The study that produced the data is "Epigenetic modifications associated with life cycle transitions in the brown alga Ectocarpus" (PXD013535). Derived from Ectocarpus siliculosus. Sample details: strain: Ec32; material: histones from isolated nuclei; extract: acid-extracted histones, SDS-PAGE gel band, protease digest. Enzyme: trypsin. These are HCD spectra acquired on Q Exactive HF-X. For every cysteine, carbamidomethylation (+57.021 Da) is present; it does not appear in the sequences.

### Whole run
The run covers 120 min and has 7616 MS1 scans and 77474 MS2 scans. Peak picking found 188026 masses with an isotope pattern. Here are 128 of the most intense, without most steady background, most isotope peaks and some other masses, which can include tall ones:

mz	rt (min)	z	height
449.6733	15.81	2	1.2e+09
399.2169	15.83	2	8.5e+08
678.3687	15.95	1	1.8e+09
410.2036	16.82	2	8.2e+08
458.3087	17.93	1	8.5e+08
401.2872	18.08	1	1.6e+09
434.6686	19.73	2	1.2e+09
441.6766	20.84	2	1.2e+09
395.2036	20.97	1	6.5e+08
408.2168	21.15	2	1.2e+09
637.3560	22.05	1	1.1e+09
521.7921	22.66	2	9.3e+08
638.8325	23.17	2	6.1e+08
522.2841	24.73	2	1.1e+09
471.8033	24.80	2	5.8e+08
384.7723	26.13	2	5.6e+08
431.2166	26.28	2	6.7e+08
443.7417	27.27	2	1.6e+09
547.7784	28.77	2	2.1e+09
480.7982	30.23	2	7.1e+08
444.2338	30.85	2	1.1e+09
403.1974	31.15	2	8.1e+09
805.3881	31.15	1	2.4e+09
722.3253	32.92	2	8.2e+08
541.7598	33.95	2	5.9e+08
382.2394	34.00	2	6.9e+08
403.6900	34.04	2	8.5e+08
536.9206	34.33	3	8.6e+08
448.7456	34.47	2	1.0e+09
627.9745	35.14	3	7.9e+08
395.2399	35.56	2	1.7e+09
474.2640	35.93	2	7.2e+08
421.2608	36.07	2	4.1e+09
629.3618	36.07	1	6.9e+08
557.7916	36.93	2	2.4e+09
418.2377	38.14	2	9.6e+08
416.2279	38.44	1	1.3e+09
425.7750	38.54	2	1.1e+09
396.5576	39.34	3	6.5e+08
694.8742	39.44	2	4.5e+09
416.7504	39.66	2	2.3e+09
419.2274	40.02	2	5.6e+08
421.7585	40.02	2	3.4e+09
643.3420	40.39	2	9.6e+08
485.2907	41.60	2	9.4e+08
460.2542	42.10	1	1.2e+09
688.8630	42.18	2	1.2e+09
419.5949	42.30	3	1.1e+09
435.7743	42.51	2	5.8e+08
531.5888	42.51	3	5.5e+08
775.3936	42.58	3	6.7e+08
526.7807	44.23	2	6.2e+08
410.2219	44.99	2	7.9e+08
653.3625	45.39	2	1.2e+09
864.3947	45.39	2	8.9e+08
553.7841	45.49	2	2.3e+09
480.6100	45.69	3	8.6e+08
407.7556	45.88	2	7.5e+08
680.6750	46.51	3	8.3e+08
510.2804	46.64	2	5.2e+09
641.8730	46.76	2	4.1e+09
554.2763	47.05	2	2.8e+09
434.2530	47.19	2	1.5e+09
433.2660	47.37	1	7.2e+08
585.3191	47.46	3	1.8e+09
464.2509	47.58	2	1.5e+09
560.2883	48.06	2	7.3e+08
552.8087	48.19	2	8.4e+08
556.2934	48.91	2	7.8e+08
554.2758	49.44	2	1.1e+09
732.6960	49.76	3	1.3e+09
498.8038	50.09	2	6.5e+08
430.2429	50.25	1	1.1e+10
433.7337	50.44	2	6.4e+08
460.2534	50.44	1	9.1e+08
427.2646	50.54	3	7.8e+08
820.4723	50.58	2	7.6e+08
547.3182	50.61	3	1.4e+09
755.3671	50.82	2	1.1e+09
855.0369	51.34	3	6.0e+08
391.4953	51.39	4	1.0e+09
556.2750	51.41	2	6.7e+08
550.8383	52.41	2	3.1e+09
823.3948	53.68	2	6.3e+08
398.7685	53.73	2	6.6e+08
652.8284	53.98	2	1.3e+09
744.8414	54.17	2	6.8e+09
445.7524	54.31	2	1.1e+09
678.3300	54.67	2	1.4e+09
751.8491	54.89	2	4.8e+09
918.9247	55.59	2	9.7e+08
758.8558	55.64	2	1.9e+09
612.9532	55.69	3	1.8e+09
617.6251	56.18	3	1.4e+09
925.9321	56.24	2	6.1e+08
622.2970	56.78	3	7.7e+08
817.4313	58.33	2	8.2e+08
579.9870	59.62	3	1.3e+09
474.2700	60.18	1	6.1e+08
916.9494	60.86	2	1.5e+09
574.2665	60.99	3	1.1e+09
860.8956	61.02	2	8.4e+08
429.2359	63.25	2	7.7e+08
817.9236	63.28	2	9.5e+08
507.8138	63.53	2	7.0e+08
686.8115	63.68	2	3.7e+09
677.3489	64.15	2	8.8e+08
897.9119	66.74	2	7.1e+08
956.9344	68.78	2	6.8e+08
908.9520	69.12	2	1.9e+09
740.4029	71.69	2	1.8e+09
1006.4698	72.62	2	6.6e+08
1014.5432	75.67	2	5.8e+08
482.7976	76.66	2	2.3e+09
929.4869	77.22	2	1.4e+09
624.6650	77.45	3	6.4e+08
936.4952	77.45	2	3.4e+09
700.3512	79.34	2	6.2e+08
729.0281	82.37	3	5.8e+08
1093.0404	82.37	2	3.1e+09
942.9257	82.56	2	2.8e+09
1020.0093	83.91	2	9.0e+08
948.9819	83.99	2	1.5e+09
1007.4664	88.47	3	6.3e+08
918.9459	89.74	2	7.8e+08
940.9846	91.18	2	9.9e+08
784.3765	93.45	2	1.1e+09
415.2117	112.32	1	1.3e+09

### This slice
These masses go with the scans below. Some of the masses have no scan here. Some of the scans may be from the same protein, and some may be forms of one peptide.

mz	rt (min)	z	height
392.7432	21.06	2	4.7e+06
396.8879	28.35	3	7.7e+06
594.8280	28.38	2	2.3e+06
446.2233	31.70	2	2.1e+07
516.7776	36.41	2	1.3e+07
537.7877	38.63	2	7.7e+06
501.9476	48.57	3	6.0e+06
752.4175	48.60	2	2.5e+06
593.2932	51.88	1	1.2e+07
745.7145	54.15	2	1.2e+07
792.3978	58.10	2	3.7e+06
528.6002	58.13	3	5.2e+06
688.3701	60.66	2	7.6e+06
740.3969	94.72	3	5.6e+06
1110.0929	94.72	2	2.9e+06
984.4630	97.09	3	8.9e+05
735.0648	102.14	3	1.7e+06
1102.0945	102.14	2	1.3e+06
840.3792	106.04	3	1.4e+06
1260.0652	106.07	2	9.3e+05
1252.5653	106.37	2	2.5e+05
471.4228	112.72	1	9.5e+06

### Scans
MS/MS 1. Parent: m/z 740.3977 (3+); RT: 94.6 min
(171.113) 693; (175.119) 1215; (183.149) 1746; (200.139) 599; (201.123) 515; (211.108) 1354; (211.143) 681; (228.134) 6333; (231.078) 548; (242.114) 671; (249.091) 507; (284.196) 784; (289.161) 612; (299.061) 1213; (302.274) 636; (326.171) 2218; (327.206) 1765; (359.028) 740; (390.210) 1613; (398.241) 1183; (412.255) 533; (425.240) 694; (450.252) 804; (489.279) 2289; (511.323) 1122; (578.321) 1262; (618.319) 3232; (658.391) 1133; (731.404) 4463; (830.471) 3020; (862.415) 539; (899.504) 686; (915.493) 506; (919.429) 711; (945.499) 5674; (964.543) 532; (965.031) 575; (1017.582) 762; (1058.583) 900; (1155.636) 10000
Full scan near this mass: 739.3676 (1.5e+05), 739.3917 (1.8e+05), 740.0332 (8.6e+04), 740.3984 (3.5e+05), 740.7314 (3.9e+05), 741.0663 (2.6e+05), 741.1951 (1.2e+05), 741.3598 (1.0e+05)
Match: VQVALFSATM(ox)PLDVLEVTNR - 99%
Explained peaks:
* 175.12 = y1
* 289.16 = y2
* 390.21 = y3
* 489.28 = y4
* 618.32 = y5
* 731.40 = y6
* 830.47 = y7
* 945.50 = y8
* 1058.58 = y9
* 1155.64 = y10
* 578.32 = y10 2+
* 228.13 = b2
* 327.21 = b3
* 398.24 = b4
* 511.32 = b5
* 658.39 = b6
* 211.11 = b2-NH3
* 899.50 = b9-H2O
* 200.14 = a2
* 171.11 = internal VA
* 183.15 = internal PL-CO
* 201.12 = internal VT
* 211.14 = internal PL
* 231.08 = internal TM(ox)-H2O
* 249.09 = internal TM(ox)
* 284.20 = internal VAL
* 326.17 = internal PLD
* 412.26 = internal QVAL
* 425.24 = internal PLDV

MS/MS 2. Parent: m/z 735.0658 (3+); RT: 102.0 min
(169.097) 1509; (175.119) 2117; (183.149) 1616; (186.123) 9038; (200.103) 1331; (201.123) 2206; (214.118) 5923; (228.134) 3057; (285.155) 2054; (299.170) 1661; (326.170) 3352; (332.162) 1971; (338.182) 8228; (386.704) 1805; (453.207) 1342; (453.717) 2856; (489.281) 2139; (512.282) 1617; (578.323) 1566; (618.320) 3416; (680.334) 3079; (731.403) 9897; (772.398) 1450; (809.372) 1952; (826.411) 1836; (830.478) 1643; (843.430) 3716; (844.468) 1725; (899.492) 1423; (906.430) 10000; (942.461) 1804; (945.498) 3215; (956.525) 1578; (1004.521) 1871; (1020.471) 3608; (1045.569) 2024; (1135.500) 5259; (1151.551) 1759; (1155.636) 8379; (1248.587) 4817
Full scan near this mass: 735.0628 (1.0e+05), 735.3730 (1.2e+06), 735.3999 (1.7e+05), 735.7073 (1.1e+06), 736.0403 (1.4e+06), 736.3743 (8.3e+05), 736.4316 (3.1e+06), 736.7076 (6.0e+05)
Compared with scan 1, this peptide measures about 16.00 Da lighter. Shared peaks include that scan's y1, y4, y5, y6, y7, y8, y10 and y10 2+.
Match: VQVALFSATMPLDVLEVTNR - 90%
Explained peaks:
* 175.12 = y1
* 489.28 = y4
* 618.32 = y5
* 731.40 = y6
* 830.48 = y7
* 945.50 = y8
* 1155.64 = y10
* 578.32 = y10 2+
* 228.13 = b2
* 899.49 = b9-H2O
* 299.17 = internal QVA
* 326.17 = internal PLD
Probably mixed in: NVAQVLM(ox)AIIDNPENLDYR (3+), giving b2 214.12, b3 285.16, y2 338.18, y3 453.21, b5 512.28, y5 680.33, b7 772.40, y7 906.43, b9 956.53, y8 1020.47, y9 1135.50, y10 1248.59

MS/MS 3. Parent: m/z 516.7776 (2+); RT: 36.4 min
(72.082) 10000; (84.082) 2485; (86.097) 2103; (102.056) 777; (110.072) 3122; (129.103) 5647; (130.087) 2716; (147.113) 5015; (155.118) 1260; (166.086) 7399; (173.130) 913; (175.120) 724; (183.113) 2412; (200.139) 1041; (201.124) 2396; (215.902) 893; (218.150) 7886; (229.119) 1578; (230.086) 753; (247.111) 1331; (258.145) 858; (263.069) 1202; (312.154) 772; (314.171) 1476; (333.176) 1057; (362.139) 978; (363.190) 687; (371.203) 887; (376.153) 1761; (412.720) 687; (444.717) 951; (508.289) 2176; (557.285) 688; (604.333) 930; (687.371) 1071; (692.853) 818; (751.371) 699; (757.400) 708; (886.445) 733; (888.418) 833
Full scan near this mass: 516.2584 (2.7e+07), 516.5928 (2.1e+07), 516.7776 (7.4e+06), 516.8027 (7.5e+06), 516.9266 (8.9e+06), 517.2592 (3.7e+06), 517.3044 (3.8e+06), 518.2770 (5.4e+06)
Match: RVDWLSEK - 99%
Explained peaks:
* 147.11 = y1
* 363.19 = y3
* 371.20 = b3
* 557.29 = b4
* 757.40 = b6
* 886.45 = b7
* 129.10 = y1-H2O
* 130.09 = y1-NH3
* 258.15 = y2-H2O
* 72.08 = V immonium
* 84.08 = K-NH3 immonium
* 86.10 = L/I immonium
* 102.06 = E immonium

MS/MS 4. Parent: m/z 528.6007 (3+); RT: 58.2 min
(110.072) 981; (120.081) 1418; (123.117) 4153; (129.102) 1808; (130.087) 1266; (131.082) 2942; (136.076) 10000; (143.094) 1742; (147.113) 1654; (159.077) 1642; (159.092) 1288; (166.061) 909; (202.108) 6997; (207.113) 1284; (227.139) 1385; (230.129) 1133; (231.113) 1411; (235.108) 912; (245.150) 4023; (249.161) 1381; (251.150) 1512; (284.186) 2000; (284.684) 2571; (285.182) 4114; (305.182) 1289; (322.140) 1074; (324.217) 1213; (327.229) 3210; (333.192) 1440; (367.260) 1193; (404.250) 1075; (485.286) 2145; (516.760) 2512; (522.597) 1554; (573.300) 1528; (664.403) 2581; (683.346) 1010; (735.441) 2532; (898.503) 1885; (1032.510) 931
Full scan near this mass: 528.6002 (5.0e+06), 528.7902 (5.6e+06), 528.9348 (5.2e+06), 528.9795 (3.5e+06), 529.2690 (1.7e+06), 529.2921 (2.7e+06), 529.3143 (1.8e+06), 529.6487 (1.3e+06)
Match: QFYIAVDREEWK - 90%
Explained peaks:
* 147.11 = y1
* 333.19 = y2
* 1032.51 = y8
* 516.76 = y8 2+
* 573.30 = y9 2+
* 129.10 = y1-H2O
* 130.09 = y1-NH3
* 522.60 = parent-H2O 3+
* 120.08 = F immonium
* 136.08 = Y immonium
* 159.09 = W immonium
Probably mixed in: SAYAFLVGTK (2+), giving b2 159.08, y3 305.18, b3 322.14, y4 404.25, y6 664.40, y7 735.44, y8 898.50

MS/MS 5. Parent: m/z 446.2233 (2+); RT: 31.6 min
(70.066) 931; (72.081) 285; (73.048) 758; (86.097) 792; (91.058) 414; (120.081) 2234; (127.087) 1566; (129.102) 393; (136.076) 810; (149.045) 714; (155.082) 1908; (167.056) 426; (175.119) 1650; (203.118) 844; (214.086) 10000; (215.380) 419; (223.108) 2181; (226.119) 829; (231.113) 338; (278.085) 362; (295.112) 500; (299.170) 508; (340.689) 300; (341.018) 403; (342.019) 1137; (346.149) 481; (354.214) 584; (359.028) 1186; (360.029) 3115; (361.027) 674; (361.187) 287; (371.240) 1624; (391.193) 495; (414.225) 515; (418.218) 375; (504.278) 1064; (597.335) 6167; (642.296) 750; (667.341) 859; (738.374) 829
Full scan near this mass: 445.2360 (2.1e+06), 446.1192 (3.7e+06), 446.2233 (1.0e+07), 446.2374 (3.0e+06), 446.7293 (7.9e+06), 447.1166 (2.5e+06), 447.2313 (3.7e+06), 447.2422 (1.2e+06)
Match: unidentified
Part of the spectrum fits: GPAYLTDR (2+), giving b2 155.08, y1 175.12, b3 226.12, y3 391.19, y4 504.28, y5 667.34, y6 738.37

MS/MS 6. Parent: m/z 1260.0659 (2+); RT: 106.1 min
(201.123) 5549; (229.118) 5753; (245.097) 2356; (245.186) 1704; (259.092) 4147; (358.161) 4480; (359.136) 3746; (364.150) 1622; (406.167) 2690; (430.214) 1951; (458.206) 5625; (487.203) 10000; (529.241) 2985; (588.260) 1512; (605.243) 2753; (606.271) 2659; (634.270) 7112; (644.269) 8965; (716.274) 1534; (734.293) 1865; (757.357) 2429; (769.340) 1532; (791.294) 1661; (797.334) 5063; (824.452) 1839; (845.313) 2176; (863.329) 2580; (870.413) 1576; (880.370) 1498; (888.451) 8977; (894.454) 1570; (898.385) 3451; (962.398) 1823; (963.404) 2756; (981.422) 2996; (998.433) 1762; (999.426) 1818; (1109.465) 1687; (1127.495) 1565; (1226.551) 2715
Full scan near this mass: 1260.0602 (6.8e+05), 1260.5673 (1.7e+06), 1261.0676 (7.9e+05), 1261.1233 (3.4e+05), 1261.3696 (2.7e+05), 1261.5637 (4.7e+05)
Match: DIEEFYTTQVEEM(ox)PM(ox)NVADLI - 99%
Explained peaks:
* 245.19 = y2
* 888.45 = y8
* 229.12 = b2
* 358.16 = b3
* 487.20 = b4
* 634.27 = b5
* 797.33 = b6
* 898.39 = b7
* 999.43 = b8
* 1127.50 = b9
* 1226.55 = b10
* 824.45 = y8-CH4SO
* 880.37 = b7-H2O
* 981.42 = b8-H2O
* 1109.47 = b9-H2O
* 201.12 = a2
* 769.34 = a6
* 245.10 = internal M(ox)P
* 259.09 = internal EE
* 359.14 = internal PM(ox)N
* 458.21 = internal PM(ox)NV
* 529.24 = internal PM(ox)NVA
* 644.27 = internal PM(ox)NVAD

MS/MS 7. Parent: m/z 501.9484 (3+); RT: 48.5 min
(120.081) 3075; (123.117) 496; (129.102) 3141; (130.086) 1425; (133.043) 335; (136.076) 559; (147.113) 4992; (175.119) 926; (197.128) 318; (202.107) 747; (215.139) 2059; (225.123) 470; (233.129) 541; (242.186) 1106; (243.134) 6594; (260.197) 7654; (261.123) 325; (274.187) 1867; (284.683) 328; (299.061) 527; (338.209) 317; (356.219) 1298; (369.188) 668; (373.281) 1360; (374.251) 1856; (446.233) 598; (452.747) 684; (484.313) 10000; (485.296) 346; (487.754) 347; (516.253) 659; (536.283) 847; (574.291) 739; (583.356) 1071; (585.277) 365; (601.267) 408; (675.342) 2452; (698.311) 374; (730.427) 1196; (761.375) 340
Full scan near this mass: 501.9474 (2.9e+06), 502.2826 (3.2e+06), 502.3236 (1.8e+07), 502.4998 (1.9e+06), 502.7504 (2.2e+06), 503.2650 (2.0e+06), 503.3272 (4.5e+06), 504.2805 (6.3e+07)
Match: KGVAINFVTQGDVR - 99%
Explained peaks:
* 175.12 = y1
* 274.19 = y2
* 446.23 = y4
* 574.29 = y5
* 675.34 = y6
* 583.36 = b6
* 730.43 = b7
* 120.08 = F immonium

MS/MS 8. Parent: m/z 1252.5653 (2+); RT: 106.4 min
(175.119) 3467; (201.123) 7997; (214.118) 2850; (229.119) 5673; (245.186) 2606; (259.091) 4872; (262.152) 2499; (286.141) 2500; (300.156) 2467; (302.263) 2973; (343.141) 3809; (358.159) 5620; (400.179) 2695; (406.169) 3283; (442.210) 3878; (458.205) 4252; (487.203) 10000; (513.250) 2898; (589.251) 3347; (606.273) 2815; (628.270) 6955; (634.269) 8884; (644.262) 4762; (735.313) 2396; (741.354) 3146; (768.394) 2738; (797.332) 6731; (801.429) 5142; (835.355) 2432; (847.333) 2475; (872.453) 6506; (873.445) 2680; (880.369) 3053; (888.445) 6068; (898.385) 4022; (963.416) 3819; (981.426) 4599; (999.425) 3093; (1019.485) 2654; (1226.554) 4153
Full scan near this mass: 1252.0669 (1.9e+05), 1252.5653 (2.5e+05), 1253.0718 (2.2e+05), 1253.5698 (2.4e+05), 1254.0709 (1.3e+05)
Match: DIEEFYTTQVEEM(ox)PMNVADLI picked at isotope +1 - 50% / DIEEFYTTQVEEMPM(ox)NVADLI picked at isotope +1 - 40%
Explained peaks for the leading candidate:
* 245.19 = y2
* 872.45 = y8
* 1019.49 = y9
* 229.12 = b2
* 358.16 = b3
* 487.20 = b4
* 634.27 = b5
* 797.33 = b6
* 898.39 = b7
* 999.43 = b8
* 1226.55 = b10
* 880.37 = b7-H2O
* 981.43 = b8-H2O
* 201.12 = a2
* 606.27 = a5
* 214.12 = internal NV
* 259.09 = internal EE
* 286.14 = internal VAD
* 300.16 = internal ADL
* 343.14 = internal PMN
* 400.18 = internal NVAD
* 442.21 = internal PMNV
* 513.25 = internal PMNVA
* 628.27 = internal PMNVAD

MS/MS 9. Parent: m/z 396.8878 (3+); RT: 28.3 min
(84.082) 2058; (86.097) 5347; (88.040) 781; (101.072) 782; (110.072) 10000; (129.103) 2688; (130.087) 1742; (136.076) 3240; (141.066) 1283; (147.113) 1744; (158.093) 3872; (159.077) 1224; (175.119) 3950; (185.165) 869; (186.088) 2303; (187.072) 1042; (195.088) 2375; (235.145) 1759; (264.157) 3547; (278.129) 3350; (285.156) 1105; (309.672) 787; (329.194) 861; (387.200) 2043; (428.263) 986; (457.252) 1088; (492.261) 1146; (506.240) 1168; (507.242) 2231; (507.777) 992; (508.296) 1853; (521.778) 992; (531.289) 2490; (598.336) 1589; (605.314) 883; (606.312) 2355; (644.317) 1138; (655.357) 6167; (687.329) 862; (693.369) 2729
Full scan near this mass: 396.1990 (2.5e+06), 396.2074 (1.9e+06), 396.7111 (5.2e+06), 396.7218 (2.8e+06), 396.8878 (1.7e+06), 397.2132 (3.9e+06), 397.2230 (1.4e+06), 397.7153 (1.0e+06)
Match: RRVDWLSEK - 90%
Explained peaks:
* 147.11 = y1
* 264.16 = b4 2+
* 457.25 = b7 2+
* 521.78 = b8 2+
* 129.10 = y1-H2O
* 130.09 = y1-NH3
* 507.78 = y8-H2O 2+
* 84.08 = K-NH3 immonium
* 86.10 = L/I immonium
* 88.04 = D immonium

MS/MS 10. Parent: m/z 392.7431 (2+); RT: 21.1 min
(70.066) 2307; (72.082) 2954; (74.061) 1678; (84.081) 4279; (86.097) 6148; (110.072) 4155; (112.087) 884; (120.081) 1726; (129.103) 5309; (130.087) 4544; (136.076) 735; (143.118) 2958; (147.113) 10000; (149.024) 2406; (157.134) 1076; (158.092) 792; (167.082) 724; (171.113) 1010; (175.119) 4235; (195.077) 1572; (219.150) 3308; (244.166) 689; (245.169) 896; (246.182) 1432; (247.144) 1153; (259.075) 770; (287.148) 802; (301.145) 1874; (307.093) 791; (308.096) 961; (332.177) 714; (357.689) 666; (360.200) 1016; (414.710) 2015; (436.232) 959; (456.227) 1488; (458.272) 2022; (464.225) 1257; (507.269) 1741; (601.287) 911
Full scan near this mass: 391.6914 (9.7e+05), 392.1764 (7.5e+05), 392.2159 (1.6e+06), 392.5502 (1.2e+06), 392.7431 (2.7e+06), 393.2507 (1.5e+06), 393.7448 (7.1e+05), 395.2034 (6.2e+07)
Match: unidentified

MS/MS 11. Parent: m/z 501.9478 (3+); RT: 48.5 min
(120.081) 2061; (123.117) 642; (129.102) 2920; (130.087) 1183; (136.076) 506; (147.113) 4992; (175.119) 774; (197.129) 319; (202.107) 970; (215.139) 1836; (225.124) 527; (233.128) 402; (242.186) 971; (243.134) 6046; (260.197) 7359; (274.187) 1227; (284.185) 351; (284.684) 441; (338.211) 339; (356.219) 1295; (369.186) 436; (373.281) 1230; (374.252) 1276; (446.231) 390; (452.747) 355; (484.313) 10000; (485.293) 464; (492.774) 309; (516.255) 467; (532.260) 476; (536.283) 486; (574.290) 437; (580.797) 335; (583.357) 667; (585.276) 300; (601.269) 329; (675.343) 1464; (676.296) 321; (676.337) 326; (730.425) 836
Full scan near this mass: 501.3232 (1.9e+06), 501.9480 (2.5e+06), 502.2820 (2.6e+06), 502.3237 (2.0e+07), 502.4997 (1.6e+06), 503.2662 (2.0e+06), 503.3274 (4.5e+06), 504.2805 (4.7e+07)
Same precursor as scan 7 and at about the same time. Recurring here: scan 7's b6, b7, y1, y2, y4, y5 and y6.
Match: KGVAINFVTQGDVR - 90%
Explained peaks:
* 175.12 = y1
* 274.19 = y2
* 446.23 = y4
* 574.29 = y5
* 675.34 = y6
* 583.36 = b6
* 730.43 = b7
* 120.08 = F immonium

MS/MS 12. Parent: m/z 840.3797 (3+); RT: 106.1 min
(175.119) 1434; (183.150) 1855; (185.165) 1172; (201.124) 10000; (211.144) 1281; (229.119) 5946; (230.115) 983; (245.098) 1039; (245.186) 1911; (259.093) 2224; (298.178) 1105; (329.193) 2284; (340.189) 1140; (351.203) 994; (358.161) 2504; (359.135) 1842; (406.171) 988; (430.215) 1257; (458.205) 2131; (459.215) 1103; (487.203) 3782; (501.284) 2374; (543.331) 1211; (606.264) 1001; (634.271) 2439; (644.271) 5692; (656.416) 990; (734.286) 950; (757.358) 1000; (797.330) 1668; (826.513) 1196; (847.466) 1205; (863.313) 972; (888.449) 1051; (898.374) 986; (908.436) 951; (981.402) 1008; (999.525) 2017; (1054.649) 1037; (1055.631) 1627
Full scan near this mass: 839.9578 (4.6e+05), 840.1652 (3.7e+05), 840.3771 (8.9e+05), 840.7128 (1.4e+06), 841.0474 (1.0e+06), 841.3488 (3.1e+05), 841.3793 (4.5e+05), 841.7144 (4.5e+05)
Same neutral mass as scan 6, in a different charge state and at about the same time. Recurring here: that scan's b2, b3, b4, b5, b6, y2 and y8.
Match: DIEEFYTTQVEEM(ox)PM(ox)NVADLI - 90%
Explained peaks:
* 245.19 = y2
* 888.45 = y8
* 229.12 = b2
* 358.16 = b3
* 487.20 = b4
* 634.27 = b5
* 797.33 = b6
* 201.12 = a2
* 230.12 = internal TQ
* 259.09 = internal EE
* 458.21 = internal PM(ox)NV
* 644.27 = internal PM(ox)NVAD

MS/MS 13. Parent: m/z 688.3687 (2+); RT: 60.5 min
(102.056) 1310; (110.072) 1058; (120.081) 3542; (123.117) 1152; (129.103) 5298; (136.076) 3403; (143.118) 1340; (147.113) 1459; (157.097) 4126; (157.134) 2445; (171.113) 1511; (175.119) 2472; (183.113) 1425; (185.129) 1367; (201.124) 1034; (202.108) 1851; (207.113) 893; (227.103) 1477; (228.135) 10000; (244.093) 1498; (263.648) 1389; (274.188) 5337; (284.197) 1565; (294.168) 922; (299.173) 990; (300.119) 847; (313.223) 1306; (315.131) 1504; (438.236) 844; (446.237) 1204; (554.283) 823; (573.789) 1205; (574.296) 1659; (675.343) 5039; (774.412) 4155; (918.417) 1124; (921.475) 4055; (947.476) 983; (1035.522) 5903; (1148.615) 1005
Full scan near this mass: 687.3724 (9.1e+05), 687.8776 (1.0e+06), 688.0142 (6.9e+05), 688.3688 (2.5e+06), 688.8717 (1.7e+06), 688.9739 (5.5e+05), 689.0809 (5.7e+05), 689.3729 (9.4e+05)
Against scan 11, the neutral mass is about 128.10 Da lighter. Shared peaks include scan 11's y1, y2, y4, y5 and y6.
Match: GVAINFVTQGDVR - 99%
Explained peaks:
* 175.12 = y1
* 274.19 = y2
* 446.24 = y4
* 574.30 = y5
* 675.34 = y6
* 774.41 = y7
* 921.48 = y8
* 1035.52 = y9
* 1148.62 = y10
* 157.10 = b2
* 228.14 = b3
* 438.24 = b5-NH3
* 129.10 = a2
* 143.12 = internal VA-CO
* 157.13 = internal AI-CO
* 171.11 = internal VA
* 183.11 = internal VT-H2O
* 185.13 = internal AI
* 201.12 = internal VT
* 284.20 = internal VAI
* 299.17 = internal AIN
* 120.08 = F immonium

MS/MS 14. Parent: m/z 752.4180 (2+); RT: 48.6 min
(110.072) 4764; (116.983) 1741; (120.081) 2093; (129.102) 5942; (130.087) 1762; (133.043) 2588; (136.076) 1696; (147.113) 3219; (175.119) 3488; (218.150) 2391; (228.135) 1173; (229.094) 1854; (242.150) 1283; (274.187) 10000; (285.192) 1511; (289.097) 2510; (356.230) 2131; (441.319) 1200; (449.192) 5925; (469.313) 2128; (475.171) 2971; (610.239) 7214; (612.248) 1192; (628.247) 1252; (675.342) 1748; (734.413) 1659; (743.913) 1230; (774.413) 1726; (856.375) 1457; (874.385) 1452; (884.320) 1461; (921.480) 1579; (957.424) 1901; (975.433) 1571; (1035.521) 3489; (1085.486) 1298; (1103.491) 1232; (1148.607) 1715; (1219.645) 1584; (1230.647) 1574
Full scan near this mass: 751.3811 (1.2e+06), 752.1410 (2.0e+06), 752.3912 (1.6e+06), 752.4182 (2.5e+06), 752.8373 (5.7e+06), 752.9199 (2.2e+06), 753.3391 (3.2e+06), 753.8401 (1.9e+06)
The same neutral mass as scan 11, at another charge and at about the same time. Recurring here: scan 11's y1, y2 and y6.
Match: KGVAINFVTQGDVR - 99%
Explained peaks:
* 175.12 = y1
* 274.19 = y2
* 675.34 = y6
* 774.41 = y7
* 921.48 = y8
* 1035.52 = y9
* 1148.61 = y10
* 1219.65 = y11
* 285.19 = b3
* 356.23 = b4
* 469.31 = b5
* 1230.65 = b12
* 441.32 = a5
* 228.14 = internal GVA
* 120.08 = F immonium

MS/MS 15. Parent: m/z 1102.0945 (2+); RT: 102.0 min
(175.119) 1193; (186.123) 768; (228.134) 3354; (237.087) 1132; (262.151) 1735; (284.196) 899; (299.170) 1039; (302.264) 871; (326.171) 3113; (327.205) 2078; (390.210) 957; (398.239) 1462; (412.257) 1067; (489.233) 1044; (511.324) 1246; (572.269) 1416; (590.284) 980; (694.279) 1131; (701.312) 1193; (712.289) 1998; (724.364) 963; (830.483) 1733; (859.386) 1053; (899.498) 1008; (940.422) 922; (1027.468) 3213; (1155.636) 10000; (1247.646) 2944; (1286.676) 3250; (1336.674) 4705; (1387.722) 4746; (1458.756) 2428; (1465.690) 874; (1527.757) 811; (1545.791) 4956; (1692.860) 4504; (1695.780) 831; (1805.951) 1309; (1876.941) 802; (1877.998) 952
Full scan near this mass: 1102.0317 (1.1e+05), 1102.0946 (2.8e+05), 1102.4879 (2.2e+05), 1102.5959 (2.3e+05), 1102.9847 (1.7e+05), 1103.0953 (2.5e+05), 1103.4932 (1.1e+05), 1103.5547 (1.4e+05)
Same neutral mass as scan 2, at another charge and at about the same time. The peaks in common include that scan's b2, y1 and y10.
Match: VQVALFSATMPLDVLEVTNR - 99%
Explained peaks:
* 175.12 = y1
* 390.21 = y3
* 1155.64 = y10
* 1286.68 = y11
* 1387.72 = y12
* 1458.76 = y13
* 1545.79 = y14
* 1692.86 = y15
* 1805.95 = y16
* 228.13 = b2
* 327.21 = b3
* 398.24 = b4
* 511.32 = b5
* 899.50 = b9-H2O
* 284.20 = internal VAL
* 299.17 = internal QVA
* 326.17 = internal PLD
* 412.26 = internal QVAL

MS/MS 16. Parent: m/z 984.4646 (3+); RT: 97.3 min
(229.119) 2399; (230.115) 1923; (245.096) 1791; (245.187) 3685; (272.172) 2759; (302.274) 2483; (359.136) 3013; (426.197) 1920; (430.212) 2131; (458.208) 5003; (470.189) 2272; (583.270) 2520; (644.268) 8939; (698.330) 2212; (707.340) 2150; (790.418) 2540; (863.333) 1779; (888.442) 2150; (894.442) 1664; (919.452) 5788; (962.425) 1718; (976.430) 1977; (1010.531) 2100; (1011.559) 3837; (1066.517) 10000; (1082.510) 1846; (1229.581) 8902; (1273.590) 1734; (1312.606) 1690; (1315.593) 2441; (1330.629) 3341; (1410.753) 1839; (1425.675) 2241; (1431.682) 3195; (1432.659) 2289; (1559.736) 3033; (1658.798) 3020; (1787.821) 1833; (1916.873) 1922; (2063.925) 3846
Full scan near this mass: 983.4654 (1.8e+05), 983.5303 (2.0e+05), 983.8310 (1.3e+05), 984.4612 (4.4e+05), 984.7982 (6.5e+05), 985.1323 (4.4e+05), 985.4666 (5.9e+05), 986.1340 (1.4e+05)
Relative to scan 12, the neutral mass is about 432.25 Da heavier. The peaks in common include scan 12's y2 and y8. Shifted by that mass: that scan's b3 to 790.42 (b6 here), b4 to 919.45 (b7 here), b5 to 1066.52 (b8 here), b6 to 1229.58 (b9 here).
Match: YLRDIEEFYTTQVEEM(ox)PM(ox)NVADLI - 99%
Explained peaks:
* 245.19 = y2
* 888.44 = y8
* 790.42 = b6
* 919.45 = b7
* 1066.52 = b8
* 1229.58 = b9
* 1330.63 = b10
* 1431.68 = b11
* 1559.74 = b12
* 1658.80 = b13
* 1787.82 = b14
* 894.44 = b14 2+
* 1916.87 = b15
* 2063.93 = b16
* 1312.61 = b10-H2O
* 707.34 = b11-H2O 2+
* 229.12 = internal DI
* 230.12 = internal TQ
* 245.10 = internal M(ox)P
* 359.14 = internal PM(ox)N
* 458.21 = internal PM(ox)NV
* 644.27 = internal PM(ox)NVAD

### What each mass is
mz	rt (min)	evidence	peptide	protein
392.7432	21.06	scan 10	unknown	-
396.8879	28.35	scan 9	RRVDWLSEK	EIF4A
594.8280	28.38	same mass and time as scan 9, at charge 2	RRVDWLSEK	EIF4A
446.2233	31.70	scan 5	unknown	-
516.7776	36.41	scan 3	RVDWLSEK	EIF4A
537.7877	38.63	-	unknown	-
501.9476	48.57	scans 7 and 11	KGVAINFVTQGDVR	EIF4A
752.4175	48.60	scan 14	KGVAINFVTQGDVR	EIF4A
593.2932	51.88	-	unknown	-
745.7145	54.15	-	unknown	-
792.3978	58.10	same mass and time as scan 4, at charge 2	QFYIAVDREEWK	EIF4A
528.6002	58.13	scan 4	QFYIAVDREEWK	EIF4A
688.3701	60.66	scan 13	GVAINFVTQGDVR	EIF4A
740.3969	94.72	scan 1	VQVALFSATM(ox)PLDVLEVTNR	EIF4A
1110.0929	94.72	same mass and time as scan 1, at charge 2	VQVALFSATM(ox)PLDVLEVTNR	EIF4A
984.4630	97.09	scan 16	YLRDIEEFYTTQVEEM(ox)PM(ox)NVADLI	EIF4A
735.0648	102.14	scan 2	VQVALFSATMPLDVLEVTNR	EIF4A
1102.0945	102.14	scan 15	VQVALFSATMPLDVLEVTNR	EIF4A
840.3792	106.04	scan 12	DIEEFYTTQVEEM(ox)PM(ox)NVADLI	EIF4A
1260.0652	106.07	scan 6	DIEEFYTTQVEEM(ox)PM(ox)NVADLI	EIF4A
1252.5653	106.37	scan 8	DIEEFYTTQVEEM(ox)PMNVADLI picked at isotope +1 (site uncertain)	EIF4A
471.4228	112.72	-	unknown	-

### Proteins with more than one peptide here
- Scans 1, 2, 3, 4, 6, 7, 8, 9, 11, 12, 13, 14, 15 and 16: 8 peptides of RNA helicase (EIF4A, D7FQL1). These scans cover residues 205-224, 246-257, 281-289 and 367-404 of its 404 residues.